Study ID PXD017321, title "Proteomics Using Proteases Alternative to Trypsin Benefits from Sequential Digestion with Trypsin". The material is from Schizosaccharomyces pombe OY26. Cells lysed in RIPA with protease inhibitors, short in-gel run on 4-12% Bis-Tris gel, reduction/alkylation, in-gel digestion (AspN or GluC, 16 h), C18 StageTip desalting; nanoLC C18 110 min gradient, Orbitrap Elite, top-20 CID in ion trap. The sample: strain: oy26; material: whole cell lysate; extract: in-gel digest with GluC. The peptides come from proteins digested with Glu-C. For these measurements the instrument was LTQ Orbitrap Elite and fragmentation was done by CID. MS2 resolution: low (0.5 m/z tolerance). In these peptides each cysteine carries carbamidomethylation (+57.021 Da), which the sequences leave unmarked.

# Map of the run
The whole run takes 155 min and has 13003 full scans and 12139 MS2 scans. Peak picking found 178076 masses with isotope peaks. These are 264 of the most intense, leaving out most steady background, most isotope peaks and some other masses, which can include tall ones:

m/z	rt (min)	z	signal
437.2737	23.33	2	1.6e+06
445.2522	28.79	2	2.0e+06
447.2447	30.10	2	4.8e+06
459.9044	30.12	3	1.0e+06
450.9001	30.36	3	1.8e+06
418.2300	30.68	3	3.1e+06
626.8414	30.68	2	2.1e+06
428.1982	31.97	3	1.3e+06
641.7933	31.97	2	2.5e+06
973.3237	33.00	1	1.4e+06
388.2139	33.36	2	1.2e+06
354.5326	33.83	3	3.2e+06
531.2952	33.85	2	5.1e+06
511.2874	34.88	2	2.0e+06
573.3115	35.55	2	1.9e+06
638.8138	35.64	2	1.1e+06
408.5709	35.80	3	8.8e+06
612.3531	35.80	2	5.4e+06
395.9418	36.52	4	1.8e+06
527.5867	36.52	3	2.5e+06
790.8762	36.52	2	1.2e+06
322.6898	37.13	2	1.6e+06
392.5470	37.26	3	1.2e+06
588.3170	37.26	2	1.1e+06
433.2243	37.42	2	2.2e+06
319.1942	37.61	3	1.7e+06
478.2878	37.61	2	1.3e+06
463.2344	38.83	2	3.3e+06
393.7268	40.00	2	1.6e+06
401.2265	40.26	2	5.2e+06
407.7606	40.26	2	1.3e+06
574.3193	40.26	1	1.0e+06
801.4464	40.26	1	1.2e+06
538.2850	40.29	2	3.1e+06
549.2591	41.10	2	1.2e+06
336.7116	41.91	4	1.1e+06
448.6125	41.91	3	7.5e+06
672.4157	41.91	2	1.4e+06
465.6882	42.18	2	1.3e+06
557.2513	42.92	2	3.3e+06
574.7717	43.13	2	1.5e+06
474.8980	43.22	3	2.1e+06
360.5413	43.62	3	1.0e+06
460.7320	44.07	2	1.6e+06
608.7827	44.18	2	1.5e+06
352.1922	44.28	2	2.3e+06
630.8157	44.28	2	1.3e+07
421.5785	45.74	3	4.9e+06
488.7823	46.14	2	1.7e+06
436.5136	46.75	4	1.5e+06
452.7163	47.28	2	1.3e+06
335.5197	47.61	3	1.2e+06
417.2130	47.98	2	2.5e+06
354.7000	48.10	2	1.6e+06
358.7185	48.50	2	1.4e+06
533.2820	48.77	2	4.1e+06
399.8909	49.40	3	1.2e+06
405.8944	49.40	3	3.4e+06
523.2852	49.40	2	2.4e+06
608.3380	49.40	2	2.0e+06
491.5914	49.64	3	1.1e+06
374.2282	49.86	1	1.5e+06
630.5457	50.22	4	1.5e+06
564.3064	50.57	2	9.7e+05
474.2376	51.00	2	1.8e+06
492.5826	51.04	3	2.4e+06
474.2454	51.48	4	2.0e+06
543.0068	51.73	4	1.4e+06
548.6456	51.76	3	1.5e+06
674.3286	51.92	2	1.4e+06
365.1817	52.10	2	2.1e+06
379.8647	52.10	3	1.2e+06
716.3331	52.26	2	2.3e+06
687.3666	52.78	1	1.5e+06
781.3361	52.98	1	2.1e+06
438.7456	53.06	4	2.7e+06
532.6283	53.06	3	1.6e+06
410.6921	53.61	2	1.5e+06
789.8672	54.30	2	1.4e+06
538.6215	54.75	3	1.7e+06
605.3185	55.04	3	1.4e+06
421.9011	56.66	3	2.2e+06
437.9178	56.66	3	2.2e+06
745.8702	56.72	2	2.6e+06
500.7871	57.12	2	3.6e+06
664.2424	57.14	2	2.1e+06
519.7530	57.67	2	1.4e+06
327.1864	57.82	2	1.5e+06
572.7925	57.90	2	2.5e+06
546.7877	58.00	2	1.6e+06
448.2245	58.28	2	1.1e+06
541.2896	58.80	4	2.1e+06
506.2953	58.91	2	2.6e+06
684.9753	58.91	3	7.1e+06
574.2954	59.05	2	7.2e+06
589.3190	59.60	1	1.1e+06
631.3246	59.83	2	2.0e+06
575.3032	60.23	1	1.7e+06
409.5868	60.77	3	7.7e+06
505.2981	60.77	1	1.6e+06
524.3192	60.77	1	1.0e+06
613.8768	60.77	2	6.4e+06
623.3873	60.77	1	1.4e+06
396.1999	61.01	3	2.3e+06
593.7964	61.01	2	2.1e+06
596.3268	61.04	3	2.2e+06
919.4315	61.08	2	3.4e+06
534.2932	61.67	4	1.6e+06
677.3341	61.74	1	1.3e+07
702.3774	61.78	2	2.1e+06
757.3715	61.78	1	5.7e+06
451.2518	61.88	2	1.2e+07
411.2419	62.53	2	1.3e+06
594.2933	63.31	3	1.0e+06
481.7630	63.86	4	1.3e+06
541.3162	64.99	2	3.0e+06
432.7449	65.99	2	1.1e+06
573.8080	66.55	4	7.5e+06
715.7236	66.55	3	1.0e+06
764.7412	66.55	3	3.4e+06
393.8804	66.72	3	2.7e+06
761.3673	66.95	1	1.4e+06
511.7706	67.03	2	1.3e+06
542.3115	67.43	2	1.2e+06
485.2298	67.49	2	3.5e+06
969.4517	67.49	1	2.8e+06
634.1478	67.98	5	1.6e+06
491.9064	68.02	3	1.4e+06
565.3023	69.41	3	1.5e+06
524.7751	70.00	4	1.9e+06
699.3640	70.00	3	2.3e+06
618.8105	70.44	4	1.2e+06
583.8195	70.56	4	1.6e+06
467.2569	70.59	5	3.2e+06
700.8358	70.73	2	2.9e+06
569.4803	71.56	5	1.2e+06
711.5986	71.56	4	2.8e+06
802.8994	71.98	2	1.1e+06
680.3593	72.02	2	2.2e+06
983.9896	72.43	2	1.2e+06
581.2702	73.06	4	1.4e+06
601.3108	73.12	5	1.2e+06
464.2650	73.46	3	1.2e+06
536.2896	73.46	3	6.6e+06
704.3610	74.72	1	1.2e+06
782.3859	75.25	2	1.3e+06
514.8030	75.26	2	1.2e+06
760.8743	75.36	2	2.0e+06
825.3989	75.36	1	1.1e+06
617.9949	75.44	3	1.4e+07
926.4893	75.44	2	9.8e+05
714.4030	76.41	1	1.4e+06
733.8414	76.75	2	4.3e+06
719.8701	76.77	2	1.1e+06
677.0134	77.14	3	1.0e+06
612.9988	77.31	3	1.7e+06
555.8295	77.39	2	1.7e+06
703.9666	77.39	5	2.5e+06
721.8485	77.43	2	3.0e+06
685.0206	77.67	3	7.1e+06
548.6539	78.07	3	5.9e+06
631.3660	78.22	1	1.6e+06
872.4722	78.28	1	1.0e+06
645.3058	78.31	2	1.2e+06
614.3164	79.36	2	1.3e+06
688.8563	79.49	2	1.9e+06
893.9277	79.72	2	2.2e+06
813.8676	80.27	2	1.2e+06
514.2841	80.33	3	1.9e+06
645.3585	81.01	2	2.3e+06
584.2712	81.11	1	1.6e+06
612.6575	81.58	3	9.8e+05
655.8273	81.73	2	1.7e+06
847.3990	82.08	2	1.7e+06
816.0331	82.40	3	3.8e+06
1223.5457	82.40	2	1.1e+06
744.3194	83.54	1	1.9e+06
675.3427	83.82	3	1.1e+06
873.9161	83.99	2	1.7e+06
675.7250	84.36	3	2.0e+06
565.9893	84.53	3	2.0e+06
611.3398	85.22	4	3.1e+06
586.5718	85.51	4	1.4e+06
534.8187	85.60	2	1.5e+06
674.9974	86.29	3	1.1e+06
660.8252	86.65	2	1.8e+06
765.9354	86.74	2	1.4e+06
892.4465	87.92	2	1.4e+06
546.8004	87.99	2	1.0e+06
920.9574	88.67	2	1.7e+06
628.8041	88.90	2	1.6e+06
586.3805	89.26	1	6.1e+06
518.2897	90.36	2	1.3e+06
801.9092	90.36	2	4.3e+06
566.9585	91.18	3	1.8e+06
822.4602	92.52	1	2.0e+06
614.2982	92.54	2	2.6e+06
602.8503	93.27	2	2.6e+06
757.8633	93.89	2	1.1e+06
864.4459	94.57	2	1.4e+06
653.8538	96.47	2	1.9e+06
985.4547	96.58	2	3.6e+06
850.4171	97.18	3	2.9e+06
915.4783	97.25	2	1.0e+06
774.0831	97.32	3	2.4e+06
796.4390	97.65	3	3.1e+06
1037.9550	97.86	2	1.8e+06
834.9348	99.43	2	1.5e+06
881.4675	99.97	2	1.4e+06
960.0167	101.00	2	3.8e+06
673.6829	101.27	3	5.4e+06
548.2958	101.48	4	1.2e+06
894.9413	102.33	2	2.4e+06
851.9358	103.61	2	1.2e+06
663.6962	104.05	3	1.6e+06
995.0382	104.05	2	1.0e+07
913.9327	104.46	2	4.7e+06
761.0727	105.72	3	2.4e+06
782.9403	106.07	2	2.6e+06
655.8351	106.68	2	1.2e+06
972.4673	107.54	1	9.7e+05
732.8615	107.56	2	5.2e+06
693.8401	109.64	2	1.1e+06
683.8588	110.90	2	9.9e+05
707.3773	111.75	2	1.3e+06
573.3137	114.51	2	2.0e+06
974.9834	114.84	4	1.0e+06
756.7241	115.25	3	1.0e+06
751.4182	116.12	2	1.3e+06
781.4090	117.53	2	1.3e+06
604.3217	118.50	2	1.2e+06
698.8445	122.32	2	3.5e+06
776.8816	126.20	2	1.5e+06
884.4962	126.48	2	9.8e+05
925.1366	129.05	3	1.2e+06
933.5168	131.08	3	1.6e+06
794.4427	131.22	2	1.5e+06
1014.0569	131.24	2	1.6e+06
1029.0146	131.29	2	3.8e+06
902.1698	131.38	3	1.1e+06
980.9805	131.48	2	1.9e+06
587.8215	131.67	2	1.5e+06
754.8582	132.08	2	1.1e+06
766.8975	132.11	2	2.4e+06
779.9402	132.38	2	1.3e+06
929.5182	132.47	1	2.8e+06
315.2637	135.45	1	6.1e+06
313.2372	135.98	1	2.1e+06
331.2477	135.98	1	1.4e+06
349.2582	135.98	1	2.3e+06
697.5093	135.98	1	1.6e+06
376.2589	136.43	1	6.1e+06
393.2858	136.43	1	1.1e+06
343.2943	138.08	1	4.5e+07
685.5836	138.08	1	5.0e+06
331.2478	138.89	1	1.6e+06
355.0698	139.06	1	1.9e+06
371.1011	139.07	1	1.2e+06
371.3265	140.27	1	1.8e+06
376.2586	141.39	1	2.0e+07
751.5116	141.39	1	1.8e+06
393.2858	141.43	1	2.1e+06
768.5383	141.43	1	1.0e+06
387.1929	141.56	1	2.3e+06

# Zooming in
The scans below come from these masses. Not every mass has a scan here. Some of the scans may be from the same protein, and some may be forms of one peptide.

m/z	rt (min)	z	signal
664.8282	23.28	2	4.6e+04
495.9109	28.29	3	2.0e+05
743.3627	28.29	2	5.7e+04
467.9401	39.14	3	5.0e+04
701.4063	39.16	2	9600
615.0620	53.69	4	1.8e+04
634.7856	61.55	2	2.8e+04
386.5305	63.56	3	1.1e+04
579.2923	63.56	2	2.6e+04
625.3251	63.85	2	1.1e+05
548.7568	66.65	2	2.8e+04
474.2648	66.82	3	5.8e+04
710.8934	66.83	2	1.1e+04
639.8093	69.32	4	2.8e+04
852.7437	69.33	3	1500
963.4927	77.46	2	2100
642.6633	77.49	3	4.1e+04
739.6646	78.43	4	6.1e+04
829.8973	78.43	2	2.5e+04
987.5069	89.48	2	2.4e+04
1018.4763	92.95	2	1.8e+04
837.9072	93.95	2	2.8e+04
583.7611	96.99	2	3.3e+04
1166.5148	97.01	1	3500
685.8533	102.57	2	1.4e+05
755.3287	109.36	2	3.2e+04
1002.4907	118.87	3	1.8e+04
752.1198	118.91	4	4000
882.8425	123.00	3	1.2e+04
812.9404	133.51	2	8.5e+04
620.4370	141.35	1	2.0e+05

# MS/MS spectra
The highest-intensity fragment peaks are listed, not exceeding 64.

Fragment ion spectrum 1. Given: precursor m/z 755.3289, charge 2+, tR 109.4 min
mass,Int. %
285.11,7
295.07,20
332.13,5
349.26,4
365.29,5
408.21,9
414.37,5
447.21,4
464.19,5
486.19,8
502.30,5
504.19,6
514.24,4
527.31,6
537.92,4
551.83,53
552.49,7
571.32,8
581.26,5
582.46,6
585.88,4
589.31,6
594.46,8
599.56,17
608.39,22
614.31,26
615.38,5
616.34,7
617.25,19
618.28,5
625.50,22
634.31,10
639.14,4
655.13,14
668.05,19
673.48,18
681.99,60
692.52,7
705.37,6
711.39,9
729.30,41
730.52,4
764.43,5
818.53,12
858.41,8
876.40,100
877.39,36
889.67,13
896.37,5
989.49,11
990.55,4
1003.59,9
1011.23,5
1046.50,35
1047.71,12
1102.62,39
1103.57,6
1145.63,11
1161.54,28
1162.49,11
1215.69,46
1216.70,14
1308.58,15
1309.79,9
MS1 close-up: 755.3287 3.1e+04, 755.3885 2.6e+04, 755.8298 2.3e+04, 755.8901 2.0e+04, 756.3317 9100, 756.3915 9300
Proposed sequence: SNFDGLFDSLEHE
How sure: secure
Identified fragments:
285.11  y2 +HE
414.37  y3 +E
527.31  y4 +L
614.31  y5 +S
729.30  y6 +D
365.29  y6(2+)
876.40  y7 +F
989.49  y8 +L
1046.50  y9 +G
1161.54  y10 +D
581.26  y10(2+)
1308.58  y11 +F
655.13  y11(2+)
349.26  b3 +SNF
464.19  b4 +D
634.31  b6 +GL
896.37  b8 +FD
681.99  b12(2+)
711.39  y6-18
858.41  y7-18
332.13  b3-17
447.21  b4-17
504.19  b5-17
616.34  b6-18
617.25  b6-17
764.43  b7-17
615.38  y5+i
618.28  b6-17+i
877.39  y7+i
990.55  y8+i
1162.49  y10+i

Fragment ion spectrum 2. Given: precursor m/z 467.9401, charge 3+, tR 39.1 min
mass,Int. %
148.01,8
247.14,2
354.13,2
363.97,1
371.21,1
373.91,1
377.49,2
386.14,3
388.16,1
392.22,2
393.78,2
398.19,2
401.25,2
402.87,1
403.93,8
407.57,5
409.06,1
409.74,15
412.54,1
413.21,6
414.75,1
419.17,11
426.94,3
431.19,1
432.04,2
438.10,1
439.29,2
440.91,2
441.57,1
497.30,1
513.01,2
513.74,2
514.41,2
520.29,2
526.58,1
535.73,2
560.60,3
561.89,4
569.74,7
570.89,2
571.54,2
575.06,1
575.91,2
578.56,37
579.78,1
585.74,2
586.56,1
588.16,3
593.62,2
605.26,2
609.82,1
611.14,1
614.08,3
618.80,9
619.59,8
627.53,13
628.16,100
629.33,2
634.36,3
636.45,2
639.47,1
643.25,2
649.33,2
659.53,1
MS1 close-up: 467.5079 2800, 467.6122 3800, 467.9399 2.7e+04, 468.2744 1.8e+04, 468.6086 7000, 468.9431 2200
Proposed sequence: NLRIKKATTEVE
How sure: secure
Identified fragments:
148.01  y1 +E
247.14  y2 +V
578.56  b10(2+)
628.16  b11(2+) +V
419.17  b11(3+)
403.93  b7-18(2+)
618.80  b11-18(2+)

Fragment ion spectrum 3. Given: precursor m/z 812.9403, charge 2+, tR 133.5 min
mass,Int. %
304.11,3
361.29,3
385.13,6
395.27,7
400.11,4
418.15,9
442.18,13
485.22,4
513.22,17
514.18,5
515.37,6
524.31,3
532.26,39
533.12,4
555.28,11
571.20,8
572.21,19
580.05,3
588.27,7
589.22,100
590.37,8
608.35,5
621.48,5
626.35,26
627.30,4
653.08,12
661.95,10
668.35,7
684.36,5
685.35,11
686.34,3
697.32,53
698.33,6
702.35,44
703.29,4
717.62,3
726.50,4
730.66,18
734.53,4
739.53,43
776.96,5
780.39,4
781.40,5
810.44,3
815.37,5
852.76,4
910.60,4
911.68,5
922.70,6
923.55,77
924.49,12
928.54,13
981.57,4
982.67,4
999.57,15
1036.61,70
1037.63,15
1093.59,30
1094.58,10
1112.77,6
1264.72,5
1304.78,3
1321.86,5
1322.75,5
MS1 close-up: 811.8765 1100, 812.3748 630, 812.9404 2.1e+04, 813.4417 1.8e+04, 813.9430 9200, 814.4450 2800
Proposed sequence: (+42.01)-MEPIIALLIGNGGRE
How sure: secure
Identified fragments:
304.11  y2 +RE
361.29  y3 +G
418.15  y4 +G
532.26  y5 +N
589.22  y6 +G
702.35  y7 +I
815.37  y8 +L
928.54  y9 +L
999.57  y10 +A
1112.77  y11 +I
661.95  y13(2+) +PI
726.50  y14(2+) +E
400.11  b3 +(+42.01)-MEP
513.22  b4 +I
626.35  b5 +I
697.32  b6 +A
810.44  b7 +L
923.55  b8 +L
1036.61  b9 +I
1093.59  b10 +G
1264.72  b12 +NG
1321.86  b13 +G
739.53  b14(2+) +R
571.20  y6-18
572.21  y6-17
684.36  y7-18
685.35  y7-17
910.60  y9-18
981.57  y10-18
653.08  y13-18(2+)
608.35  b5-18
485.22  a4
533.12  y5+i
590.37  y6+i
627.30  b5+i
686.34  y7-17+i
698.33  b6+i
703.29  y7+i
924.49  b8+i
1037.63  b9+i

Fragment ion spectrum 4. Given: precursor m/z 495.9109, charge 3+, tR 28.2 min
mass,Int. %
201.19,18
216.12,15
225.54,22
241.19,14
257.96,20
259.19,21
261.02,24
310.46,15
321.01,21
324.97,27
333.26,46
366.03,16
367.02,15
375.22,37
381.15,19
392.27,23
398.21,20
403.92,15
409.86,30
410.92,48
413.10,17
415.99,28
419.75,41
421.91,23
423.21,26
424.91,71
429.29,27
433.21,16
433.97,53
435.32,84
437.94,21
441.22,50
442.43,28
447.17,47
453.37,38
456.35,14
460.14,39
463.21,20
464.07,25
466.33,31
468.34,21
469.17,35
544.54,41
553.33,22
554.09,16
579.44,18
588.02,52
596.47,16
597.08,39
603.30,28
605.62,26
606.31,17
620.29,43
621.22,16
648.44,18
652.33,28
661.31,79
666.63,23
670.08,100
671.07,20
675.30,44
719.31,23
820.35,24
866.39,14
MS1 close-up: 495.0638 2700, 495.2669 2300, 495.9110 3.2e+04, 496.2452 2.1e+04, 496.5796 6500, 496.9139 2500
Proposed sequence: HSKPSETVKSEQE
How sure: secure
Identified fragments:
620.29  y5
719.31  y6 +V
820.35  y7 +T
410.92  y7(2+)
675.30  y12(2+)
866.39  b8
433.97  b8(2+)
670.08  b12(2+)
447.17  b12(3+)
603.30  y5-17
621.22  y5+i

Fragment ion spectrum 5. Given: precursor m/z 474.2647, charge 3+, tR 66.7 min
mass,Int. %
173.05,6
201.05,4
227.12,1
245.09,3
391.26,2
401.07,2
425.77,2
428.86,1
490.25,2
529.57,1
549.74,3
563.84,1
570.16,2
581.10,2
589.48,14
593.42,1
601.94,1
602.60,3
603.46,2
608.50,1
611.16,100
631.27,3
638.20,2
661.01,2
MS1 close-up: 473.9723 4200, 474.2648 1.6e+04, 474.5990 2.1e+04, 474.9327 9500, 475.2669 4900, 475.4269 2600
Proposed sequence: TVYRIGQLVDKE
How sure: probable
Identified fragments:
611.16  y10(2+)
201.05  b2 +TV
173.05  a2

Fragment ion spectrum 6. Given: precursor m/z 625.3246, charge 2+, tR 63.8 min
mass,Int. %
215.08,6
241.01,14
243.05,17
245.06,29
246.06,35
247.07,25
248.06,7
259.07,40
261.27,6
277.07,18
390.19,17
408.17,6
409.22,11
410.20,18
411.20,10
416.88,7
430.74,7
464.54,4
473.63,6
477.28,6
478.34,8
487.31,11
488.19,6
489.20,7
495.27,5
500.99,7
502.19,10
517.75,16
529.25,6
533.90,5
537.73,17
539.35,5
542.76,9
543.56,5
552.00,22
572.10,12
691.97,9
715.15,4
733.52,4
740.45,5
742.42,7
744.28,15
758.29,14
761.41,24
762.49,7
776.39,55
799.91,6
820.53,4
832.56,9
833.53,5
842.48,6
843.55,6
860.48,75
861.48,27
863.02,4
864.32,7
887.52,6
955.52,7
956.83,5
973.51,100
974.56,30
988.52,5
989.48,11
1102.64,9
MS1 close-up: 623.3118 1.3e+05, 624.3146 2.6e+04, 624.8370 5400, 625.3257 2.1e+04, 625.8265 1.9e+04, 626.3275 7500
Proposed sequence: FGSAGKNVVIEE
How sure: probable
Identified fragments:
277.07  y2 +EE
390.19  y3 +I
489.20  y4 +V
887.52  y8
761.41  b8
860.48  b9 +V
973.51  b10 +I
487.31  b10(2+)
259.07  y2-18
744.28  b8-17
842.48  b9-18
955.52  b10-18
542.76  y11-18(2+) or b11-18(2+)
552.00  y11(2+) or b11(2+)
1102.64  b11 or y11
762.49  b8+i
861.48  b9+i
974.56  b10+i

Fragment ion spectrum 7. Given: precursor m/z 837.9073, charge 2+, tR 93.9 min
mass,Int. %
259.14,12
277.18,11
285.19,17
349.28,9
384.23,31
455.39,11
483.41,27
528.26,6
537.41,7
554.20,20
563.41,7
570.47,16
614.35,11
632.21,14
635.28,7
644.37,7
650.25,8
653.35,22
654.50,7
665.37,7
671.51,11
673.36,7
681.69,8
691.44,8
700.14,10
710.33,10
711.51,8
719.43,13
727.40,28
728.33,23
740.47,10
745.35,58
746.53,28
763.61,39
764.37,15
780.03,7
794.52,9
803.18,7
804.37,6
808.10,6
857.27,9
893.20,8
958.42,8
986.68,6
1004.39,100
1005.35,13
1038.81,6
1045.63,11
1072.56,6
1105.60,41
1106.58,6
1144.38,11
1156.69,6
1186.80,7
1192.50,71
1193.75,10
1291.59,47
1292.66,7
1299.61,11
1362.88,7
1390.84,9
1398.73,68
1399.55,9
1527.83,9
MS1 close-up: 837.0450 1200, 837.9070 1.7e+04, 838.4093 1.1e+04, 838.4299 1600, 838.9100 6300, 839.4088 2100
Proposed sequence: NAVVVSTPSTDDLVEE
How sure: secure
Identified fragments:
277.18  y2 +EE
719.43  y6
1004.39  y9 +PST
1105.60  y10 +T
1192.50  y11 +S
1291.59  y12 +V
1390.84  y13 +V
285.19  b3 +NAV
384.23  b4 +V
483.41  b5 +V
570.47  b6 +S
671.51  b7 +T
1186.80  b12
1299.61  b13 +L
1398.73  b14 +V
1527.83  b15 +E
259.14  y2-18
653.35  b7-18
455.39  a5
740.47  a8
1005.35  y9+i
1106.58  y10+i
1292.66  y12+i
1399.55  b14+i

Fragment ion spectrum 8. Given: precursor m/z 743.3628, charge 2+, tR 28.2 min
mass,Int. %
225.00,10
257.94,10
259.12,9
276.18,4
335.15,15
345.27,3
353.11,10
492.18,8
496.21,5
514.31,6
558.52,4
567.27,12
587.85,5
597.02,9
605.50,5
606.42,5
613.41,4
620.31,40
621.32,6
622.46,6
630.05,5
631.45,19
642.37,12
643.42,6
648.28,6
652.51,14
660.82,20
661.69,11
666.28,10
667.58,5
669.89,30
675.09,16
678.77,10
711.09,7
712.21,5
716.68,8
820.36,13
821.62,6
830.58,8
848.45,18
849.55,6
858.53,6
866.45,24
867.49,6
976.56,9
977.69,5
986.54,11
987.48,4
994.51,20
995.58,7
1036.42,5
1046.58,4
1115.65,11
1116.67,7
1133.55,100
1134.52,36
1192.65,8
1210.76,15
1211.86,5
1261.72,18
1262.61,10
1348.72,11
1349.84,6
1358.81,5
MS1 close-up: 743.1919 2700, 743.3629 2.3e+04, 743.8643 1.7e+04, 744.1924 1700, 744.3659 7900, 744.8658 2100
Same neutral mass as scan 4, at another charge and at about the same time. Shared peaks include that scan's b8, b12(2+), y5, y7 and y12(2+).
Proposed sequence: HSKPSETVKSEQE
How sure: secure
Identified fragments:
276.18  y2 +QE
492.18  y4 +SE
620.31  y5 +K
820.36  y7 +TV
1036.42  y9 +SE
1133.55  y10 +P
567.27  y10(2+)
1261.72  y11 +K
631.45  y11(2+)
1348.72  y12 +S
675.09  y12(2+)
225.00  b2 +HS
353.11  b3 +K
666.28  b6 +PSE
866.45  b8 +TV
994.51  b9 +K
1210.76  b11 +SE
669.89  b12(2+) +Q
335.15  b3-18
648.28  b6-18
848.45  b8-18
976.56  b9-18
1192.65  b11-18
621.32  y5+i
867.49  b8+i
977.69  b9-18+i
995.58  b9+i
1134.52  y10+i
1211.86  b11+i
1262.61  y11+i
1349.84  y12+i

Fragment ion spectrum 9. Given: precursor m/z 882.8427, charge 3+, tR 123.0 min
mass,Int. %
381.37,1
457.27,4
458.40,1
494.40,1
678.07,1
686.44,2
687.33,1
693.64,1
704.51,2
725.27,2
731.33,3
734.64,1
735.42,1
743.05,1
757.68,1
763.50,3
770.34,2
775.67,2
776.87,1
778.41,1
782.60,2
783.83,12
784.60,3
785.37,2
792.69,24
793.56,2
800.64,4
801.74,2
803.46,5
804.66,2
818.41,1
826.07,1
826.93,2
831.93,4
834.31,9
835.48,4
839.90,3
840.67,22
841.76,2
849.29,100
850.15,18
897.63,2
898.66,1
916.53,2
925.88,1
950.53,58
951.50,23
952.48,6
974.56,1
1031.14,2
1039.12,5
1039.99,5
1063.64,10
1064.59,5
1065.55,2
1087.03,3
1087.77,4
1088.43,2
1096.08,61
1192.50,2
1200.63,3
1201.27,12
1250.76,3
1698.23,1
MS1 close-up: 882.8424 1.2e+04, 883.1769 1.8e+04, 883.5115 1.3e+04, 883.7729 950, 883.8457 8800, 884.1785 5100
Proposed sequence: QLVKFALDKDVNLVIPGPELPLVE
How sure: secure
Identified fragments:
457.27  y4
950.53  y9
1063.64  y10 +I
800.64  b7
792.69  b14(2+)
849.29  b15(2+) +I
1039.12  b19(2+)
1096.08  b20(2+) +L
1200.63  b22(2+) +PL
782.60  b7-18
783.83  b14-18(2+) or b14-17(2+)
834.31  y23-18(3+) or b23(3+)
458.40  y4+i
801.74  b7+i
951.50  y9+i
1064.59  y10+i

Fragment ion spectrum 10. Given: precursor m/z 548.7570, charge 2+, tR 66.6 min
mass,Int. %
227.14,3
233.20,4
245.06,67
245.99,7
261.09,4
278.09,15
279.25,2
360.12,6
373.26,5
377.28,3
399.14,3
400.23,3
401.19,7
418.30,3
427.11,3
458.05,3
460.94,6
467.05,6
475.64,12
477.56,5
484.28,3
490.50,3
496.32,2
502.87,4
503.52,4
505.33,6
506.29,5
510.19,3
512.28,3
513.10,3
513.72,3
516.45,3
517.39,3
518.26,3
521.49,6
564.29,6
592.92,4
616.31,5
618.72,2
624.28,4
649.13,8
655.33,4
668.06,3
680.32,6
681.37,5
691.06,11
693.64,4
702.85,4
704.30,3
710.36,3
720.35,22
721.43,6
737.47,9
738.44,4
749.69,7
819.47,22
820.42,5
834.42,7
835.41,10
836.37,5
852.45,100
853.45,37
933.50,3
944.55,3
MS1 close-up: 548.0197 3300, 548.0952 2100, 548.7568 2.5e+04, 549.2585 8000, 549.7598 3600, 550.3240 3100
Proposed sequence: YNVRFGDPE
How sure: secure
Identified fragments:
245.06  y2 +PE
564.29  y5 +FGD
720.35  y6 +R
819.47  y7 +V
933.50  y8 +N
278.09  b2 +YN
377.28  b3 +V
680.32  b5 +RF
737.47  b6 +G
852.45  b7 +D
227.14  y2-18
399.14  y4-18
261.09  b2-17
834.42  b7-18
835.41  b7-17
505.33  a4
721.43  y6+i
738.44  b6+i
820.42  y7+i
836.37  b7-17+i
853.45  b7+i

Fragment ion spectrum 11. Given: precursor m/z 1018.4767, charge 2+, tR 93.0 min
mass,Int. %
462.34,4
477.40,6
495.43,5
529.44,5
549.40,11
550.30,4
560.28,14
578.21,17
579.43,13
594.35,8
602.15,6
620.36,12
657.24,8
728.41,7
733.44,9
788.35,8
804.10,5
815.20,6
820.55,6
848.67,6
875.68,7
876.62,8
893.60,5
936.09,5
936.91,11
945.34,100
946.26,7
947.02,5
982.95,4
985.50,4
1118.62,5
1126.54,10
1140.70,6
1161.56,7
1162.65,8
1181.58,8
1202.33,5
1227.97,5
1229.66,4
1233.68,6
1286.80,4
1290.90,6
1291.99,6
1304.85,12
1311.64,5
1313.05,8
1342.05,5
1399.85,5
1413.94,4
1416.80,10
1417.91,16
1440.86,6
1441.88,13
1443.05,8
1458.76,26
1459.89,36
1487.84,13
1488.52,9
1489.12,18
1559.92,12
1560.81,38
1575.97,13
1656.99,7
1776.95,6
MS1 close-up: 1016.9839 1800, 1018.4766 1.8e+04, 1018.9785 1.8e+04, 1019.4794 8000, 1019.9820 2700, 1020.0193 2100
Proposed sequence: FTEVTPAEDQNALASSNIE
How sure: secure
Identified fragments:
462.34  y4
549.40  y5 +S
620.36  y6 +A
733.44  y7 +L
1161.56  y11
1458.76  y14 +PAE
1559.92  y15 +T
477.40  b4
578.21  b5 +T
1118.62  b10
1416.80  b13 +NAL
1487.84  b14 +A
1440.86  y14-18
560.28  b5-18
728.41  b7-18
1286.80  b12-17
1399.85  b13-17
1459.89  a14

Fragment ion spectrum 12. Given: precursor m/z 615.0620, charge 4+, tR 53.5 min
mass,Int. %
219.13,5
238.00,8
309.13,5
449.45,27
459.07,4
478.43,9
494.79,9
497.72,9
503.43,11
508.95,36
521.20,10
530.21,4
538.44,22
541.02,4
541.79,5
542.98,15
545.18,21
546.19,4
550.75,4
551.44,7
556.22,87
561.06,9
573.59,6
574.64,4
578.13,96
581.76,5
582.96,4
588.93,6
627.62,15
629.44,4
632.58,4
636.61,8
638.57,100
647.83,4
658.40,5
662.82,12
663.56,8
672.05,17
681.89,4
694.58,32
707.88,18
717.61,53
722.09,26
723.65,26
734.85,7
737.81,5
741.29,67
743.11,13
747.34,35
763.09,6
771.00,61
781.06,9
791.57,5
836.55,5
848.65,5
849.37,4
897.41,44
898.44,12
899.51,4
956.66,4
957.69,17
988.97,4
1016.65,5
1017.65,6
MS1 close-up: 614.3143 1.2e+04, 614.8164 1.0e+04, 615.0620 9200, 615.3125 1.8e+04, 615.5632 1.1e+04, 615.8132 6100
Proposed sequence: SHKATSDAVPPAEAKPEPVPASAAE
How sure: secure
Identified fragments:
219.13  y2 +AE
545.18  y6
741.29  y8 +PV
781.06  y16(2+)
1017.65  y21(2+)
897.41  b9
449.45  b9(2+)
581.76  b12(2+) +PPA
681.89  b14(2+) +EA
638.57  b19(3+)
694.58  b21(3+) +PA
747.34  b23(3+) +SA
771.00  b24(3+) +A
497.72  b10(2+) or b15(3+)
723.65  b22(3+) or y15-18(2+)
898.44  b9+i

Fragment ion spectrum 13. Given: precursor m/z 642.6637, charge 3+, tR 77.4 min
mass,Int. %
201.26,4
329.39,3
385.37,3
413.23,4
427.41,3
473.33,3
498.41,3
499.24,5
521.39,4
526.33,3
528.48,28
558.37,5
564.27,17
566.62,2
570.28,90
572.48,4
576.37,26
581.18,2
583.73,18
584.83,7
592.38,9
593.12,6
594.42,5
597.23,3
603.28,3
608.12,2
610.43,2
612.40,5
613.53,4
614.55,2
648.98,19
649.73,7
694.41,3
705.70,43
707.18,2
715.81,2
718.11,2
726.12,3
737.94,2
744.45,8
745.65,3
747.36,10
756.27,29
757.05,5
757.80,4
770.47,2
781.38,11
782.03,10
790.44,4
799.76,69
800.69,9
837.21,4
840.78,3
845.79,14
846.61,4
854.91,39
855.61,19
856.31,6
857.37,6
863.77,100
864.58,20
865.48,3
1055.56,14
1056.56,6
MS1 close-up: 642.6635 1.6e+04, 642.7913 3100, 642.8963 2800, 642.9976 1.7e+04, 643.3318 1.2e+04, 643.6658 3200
Proposed sequence: TVQSTIIQPTIDGMRHE
How sure: secure
Identified fragments:
744.45  y6
1055.56  y9 +PTI
528.48  y9(2+)
648.98  y11(2+) +IQ
705.70  y12(2+) +I
756.27  y13(2+) +T
799.76  y14(2+) +S
863.77  y15(2+) +Q
576.37  y15(3+)
201.26  b2 +TV
499.24  b5-18
747.36  y13-17(2+) or y13-18(2+)
854.91  y15-18(2+) or y15-17(2+)
745.65  y6+i
1056.56  y9+i

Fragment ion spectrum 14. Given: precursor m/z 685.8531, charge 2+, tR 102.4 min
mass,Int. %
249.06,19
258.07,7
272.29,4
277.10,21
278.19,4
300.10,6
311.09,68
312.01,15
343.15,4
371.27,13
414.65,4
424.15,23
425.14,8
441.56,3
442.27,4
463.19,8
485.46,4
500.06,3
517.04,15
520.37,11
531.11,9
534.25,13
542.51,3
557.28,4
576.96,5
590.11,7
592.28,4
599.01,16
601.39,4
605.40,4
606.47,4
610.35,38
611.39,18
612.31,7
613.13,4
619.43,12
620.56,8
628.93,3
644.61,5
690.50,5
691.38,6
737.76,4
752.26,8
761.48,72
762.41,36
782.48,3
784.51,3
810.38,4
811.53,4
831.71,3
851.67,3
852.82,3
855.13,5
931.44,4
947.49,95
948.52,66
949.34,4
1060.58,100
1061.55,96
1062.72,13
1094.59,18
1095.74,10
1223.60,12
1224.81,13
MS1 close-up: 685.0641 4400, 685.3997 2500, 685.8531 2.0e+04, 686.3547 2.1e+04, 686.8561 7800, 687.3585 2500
Proposed sequence: YLDKVAAWIYE
How sure: secure
Identified fragments:
311.09  y2 +YE
424.15  y3 +I
610.35  y4 +W
752.26  y6 +AA
1094.59  y9 +DKV
277.10  b2 +YL
520.37  b4 +DK
619.43  b5 +V
690.50  b6 +A
761.48  b7 +A
947.49  b8 +W
1060.58  b9 +I
531.11  b9(2+)
1223.60  b10 +Y
592.28  y4-18
601.39  b5-18
249.06  a2
425.14  y3+i
611.39  y4+i
762.41  b7+i
948.52  b8+i
1095.74  y9+i

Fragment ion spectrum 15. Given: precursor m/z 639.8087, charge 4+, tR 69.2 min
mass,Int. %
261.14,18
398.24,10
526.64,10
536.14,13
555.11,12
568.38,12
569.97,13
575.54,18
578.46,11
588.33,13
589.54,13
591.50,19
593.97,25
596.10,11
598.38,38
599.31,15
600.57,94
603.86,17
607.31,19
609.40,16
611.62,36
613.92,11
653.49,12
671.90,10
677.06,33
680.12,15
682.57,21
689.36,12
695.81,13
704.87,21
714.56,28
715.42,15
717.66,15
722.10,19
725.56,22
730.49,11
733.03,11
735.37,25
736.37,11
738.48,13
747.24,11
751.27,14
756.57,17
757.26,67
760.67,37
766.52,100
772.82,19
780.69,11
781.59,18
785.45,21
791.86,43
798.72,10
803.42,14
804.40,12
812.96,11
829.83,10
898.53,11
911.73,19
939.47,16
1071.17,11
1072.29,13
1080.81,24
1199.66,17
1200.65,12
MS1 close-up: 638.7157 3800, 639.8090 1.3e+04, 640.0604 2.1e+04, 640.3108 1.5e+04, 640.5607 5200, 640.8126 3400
Proposed sequence: NAGTKDKTYQSYPGFYHSLHIE
How sure: secure
Identified fragments:
261.14  y2 +IE
398.24  y3 +H
598.38  y5 +SL
735.37  y6 +H
898.53  y7 +Y
1199.66  y10 +PGF
600.57  y10(2+)
725.56  y12(2+) +SY
756.57  b14(2+)
829.83  b15(2+) +F
911.73  b16(2+) +Y
1071.17  b19-18(2+)
599.31  y5+i
736.37  y6+i
1200.65  y10+i

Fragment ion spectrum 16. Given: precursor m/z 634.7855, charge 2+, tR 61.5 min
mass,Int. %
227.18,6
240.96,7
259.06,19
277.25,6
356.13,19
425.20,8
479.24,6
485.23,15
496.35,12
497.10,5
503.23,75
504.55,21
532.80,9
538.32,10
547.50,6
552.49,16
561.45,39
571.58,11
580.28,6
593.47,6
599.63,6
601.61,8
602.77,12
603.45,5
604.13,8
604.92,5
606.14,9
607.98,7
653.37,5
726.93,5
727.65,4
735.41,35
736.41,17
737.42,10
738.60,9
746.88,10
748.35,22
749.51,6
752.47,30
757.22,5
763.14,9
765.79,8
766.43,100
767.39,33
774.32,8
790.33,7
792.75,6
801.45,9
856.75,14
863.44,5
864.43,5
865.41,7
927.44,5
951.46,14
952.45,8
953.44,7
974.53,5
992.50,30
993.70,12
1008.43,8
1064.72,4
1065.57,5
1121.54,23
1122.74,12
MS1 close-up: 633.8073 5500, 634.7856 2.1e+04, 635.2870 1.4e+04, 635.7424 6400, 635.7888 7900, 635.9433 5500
Proposed sequence: IDIHTGEPEEE
How sure: secure
Identified fragments:
277.25  y2 +EE
503.23  y4 +PE
790.33  y7 +TGE
927.44  y8 +H
479.24  b4
580.28  b5 +T
766.43  b7 +GE
863.44  b8 +P
992.50  b9 +E
1121.54  b10 +E
561.45  b10(2+)
259.06  y2-18
485.23  y4-18
748.35  b7-18
974.53  b9-18
749.51  b7-18+i
767.39  b7+i
993.70  b9+i
1122.74  b10+i

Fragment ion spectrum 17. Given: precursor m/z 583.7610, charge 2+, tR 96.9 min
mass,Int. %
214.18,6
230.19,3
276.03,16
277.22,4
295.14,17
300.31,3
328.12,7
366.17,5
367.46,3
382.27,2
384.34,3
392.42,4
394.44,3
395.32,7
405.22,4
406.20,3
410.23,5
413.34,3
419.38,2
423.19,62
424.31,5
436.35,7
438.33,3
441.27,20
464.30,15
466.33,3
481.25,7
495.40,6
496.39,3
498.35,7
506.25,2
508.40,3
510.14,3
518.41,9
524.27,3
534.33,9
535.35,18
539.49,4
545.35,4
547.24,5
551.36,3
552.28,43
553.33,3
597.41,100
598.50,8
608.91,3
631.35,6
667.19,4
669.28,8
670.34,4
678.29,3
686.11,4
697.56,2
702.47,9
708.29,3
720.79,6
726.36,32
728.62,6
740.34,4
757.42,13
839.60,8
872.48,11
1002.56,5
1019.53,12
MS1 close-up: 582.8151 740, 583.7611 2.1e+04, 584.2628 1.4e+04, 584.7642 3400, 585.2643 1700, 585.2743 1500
Proposed sequence: NVNIGVCDFE
How sure: secure
Identified fragments:
295.14  y2 +FE
410.23  y3 +D
669.28  y5 +VC
726.36  y6 +G
214.18  b2 +NV
441.27  b4 +NI
498.35  b5 +G
597.41  b6 +V
757.42  b7 +C
872.48  b8 +D
1019.53  b9 +F
552.28  y4-18
708.29  y6-18
423.19  b4-18
481.25  b5-17
740.34  b7-17
1002.56  b9-17
300.31  a3
413.34  a4
553.33  y4-18+i
598.50  b6+i
670.34  y5+i

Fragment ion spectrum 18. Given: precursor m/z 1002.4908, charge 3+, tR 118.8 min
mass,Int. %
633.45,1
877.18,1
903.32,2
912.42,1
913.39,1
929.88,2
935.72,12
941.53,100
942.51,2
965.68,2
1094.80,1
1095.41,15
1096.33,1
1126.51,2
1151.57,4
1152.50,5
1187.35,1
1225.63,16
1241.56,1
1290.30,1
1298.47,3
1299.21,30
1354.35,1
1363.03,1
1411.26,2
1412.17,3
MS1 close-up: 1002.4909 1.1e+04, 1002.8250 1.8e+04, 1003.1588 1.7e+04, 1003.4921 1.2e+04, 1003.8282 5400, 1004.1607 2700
Proposed sequence: LAPQFFLPLLITHGTDDNVTCSDSSKE
How sure: probable
Identified fragments:
1095.41  y20(2+)
1151.57  y21(2+) +L
1298.47  y23(2+) +FF
941.53  y25(3+) +PQ

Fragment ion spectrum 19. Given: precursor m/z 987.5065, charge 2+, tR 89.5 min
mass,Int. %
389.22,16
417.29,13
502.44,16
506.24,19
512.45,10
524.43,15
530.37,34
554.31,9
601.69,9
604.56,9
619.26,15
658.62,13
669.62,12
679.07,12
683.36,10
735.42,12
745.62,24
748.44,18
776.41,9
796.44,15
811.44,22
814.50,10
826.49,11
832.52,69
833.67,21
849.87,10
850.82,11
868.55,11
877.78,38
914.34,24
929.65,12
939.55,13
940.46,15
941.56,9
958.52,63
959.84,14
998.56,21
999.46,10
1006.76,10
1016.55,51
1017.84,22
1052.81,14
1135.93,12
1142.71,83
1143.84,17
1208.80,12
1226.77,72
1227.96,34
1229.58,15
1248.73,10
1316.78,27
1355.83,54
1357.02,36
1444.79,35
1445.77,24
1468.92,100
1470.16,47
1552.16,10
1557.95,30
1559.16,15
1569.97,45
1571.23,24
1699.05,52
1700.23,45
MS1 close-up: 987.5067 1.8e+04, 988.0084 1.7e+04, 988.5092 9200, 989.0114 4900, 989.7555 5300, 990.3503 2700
Proposed sequence: YGPVLKSSPSPIELTEQE
How sure: secure
Identified fragments:
506.24  y4
619.26  y5 +L
748.44  y6 +E
958.52  y8 +PI
1142.71  y10 +PS
1229.58  y11 +S
1316.78  y12 +S
1444.79  y13 +K
1557.95  y14 +L
877.78  y16(2+) +PV
417.29  b4
530.37  b5 +L
658.62  b6 +K
745.62  b7 +S
832.52  b8 +S
929.65  b9 +P
1016.55  b10 +S
1226.77  b12 +PI
1355.83  b13 +E
1468.92  b14 +L
1569.97  b15 +T
1699.05  b16 +E
512.45  b5-18
814.50  b8-18
998.56  b10-18
1208.80  b12-18
389.22  a4
502.44  a5
833.67  b8+i
999.46  b10-18+i
1143.84  y10+i
1227.96  b12+i
1357.02  b13+i
1445.77  y13+i
1700.23  b16+i

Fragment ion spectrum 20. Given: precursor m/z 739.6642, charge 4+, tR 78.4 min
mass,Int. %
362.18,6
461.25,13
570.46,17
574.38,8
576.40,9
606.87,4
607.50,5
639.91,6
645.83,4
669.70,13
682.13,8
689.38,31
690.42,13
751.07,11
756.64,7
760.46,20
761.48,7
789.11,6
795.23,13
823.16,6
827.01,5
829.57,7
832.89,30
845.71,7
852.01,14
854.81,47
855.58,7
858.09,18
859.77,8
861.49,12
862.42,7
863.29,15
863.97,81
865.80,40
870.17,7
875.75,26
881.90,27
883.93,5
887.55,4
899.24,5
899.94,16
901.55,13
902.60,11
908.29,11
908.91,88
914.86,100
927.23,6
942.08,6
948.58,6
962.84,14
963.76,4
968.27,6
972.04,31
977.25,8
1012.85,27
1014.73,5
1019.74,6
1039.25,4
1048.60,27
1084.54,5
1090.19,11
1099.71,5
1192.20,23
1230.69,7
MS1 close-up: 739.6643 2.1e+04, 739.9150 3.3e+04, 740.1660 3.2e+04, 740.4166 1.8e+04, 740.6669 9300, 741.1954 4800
Proposed sequence: TIVASTTKVISEPAPRVTTAATADIVTNK
How sure: secure
Identified fragments:
362.18  y3 +TNK
461.25  y4 +V
574.38  y5 +I
689.38  y6 +D
760.46  y7 +A
861.49  y8 +T
863.97  y17(2+)
858.09  y25(3+)
914.86  y27(3+) +VA
901.55  b9
1014.73  b10 +I
1230.69  b12 +SE
977.25  b19(2+)
1012.85  b20(2+) +A
865.80  b26(3+)
1084.54  b11-17
795.23  y23(3+) or b24(3+)
690.42  y6+i
761.48  y7+i
862.42  y8+i

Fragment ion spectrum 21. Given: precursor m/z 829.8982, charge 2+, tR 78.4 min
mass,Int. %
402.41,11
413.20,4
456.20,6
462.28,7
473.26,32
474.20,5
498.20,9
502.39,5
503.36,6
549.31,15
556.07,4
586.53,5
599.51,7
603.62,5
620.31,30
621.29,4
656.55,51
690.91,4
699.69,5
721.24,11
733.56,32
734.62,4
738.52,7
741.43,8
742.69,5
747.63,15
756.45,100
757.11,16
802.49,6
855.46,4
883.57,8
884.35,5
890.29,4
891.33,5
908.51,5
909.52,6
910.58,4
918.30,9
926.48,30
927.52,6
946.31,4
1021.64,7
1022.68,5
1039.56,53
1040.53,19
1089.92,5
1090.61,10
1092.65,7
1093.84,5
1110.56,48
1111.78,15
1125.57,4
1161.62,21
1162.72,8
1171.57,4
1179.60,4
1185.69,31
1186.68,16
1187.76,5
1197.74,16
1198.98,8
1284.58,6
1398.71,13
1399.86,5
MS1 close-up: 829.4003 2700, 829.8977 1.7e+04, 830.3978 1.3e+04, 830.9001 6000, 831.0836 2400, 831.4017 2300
Relative to scan 11, the neutral mass is about 377.16 Da lighter. Shared peaks include scan 11's y4, y5, y6, y7 and y11. Shifted by that mass: that scan's b10 to 741.43 (b7 here), b13 to 1039.56 (b10 here), b14 to 1110.56 (b11 here).
Proposed sequence: VTPAEDQNALASSNIE
How sure: secure
Identified fragments:
462.28  y4
549.31  y5 +S
620.31  y6 +A
733.56  y7 +L
1161.62  y11
498.20  b5
741.43  b7 +DQ
855.46  b8 +N
926.48  b9 +A
1039.56  b10 +L
1110.56  b11 +A
1197.74  b12 +S
1284.58  b13 +S
1398.71  b14 +N
908.51  b9-18
909.52  b9-17
1021.64  b10-18
1092.65  b11-18
1179.60  b12-18
621.29  y6+i
734.62  y7+i
910.58  b9-17+i
927.52  b9+i
1040.53  b10+i
1093.84  b11-18+i
1162.72  y11+i
1399.86  b14+i

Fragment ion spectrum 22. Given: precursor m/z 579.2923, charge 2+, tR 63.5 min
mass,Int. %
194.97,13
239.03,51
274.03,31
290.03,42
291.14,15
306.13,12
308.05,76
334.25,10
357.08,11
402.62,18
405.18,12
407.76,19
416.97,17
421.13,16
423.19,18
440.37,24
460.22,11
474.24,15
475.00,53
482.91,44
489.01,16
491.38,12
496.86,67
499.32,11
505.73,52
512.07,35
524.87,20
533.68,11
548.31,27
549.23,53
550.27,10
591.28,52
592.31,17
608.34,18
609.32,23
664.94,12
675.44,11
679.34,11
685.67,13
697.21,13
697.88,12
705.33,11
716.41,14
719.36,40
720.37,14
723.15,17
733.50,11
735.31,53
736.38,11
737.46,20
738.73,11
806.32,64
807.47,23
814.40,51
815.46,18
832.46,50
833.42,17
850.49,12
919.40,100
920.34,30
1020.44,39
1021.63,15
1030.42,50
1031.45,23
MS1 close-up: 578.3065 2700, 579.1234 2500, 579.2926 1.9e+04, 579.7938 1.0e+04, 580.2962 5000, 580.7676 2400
Proposed sequence: HTIAWKLCE
How sure: secure
Identified fragments:
308.05  y2 +CE
421.13  y3 +L
549.23  y4 +K
735.31  y5 +W
806.32  y6 +A
919.40  y7 +I
460.22  y7(2+)
1020.44  y8 +T
239.03  b2 +HT
423.19  b4 +IA
609.32  b5 +W
737.46  b6 +K
850.49  b7 +L
505.73  b8(2+) +C
405.18  b4-18
591.28  b5-18
719.36  b6-18
832.46  b7-18
550.27  y4+i
592.31  b5-18+i
736.38  y5+i
807.47  y6+i
920.34  y7+i
1021.63  y8+i

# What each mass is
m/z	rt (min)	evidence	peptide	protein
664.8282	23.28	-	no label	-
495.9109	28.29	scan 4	HSKPSETVKSEQE	mgl1
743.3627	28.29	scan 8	HSKPSETVKSEQE	mgl1
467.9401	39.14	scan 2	NLRIKKATTEVE	sec21
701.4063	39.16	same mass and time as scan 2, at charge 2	NLRIKKATTEVE	sec21
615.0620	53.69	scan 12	SHKATSDAVPPAEAKPEPVPASAAE	mgl1
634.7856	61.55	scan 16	IDIHTGEPEEE	sec21
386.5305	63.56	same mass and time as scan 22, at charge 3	HTIAWKLCE	ade1
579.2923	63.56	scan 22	HTIAWKLCE	ade1
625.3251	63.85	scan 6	FGSAGKNVVIEE	ade1
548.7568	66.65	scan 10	YNVRFGDPE	ade1
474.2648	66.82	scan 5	TVYRIGQLVDKE	ade1
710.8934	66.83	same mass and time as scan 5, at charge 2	TVYRIGQLVDKE	ade1
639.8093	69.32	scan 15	NAGTKDKTYQSYPGFYHSLHIE	mgl1
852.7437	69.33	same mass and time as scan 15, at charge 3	NAGTKDKTYQSYPGFYHSLHIE	mgl1
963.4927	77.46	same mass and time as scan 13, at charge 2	TVQSTIIQPTIDGMRHE	ade1
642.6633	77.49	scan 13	TVQSTIIQPTIDGMRHE	ade1
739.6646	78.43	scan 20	TIVASTTKVISEPAPRVTTAATADIVTNK	mgl1
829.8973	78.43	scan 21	VTPAEDQNALASSNIE	sec21
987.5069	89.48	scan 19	YGPVLKSSPSPIELTEQE	sec21
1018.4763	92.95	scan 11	FTEVTPAEDQNALASSNIE	sec21
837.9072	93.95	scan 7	NAVVVSTPSTDDLVEE	sec21
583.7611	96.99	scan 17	NVNIGVCDFE	ade1
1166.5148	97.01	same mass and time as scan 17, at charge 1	NVNIGVCDFE	ade1
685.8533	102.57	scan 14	YLDKVAAWIYE	mgl1
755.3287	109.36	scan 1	SNFDGLFDSLEHE	sec21
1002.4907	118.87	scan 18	LAPQFFLPLLITHGTDDNVTCSDSSKE	mgl1
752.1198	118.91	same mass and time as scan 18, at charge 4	LAPQFFLPLLITHGTDDNVTCSDSSKE	mgl1
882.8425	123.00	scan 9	QLVKFALDKDVNLVIPGPELPLVE	ade1
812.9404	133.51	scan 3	(+42.01)-MEPIIALLIGNGGRE	ade1
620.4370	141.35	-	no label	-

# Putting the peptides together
- Scans 1, 2, 7, 11, 16, 19 and 21: 7 peptides of Probable coatomer subunit gamma (sec21, P87140). These scans cover residues 612-642, 658-675, 708-723, 766-776 and 801-813 of its 905 residues.
- Scans 3, 5, 6, 9, 10, 13, 17 and 22: 8 peptides of Bifunctional purine biosynthetic protein ADE1 (ade1, P20772). These scans cover residues 1-24, 51-84, 183-194, 252-268, 292-300 and 760-771 of its 788 residues.
- Scans 4, 8, 12, 14, 15, 18 and 20: 6 peptides of Putative monoglyceride lipase (mgl1, O94305). These scans cover residues 203-229, 233-254, 262-285, 313-337 and 350-378 of its 378 residues.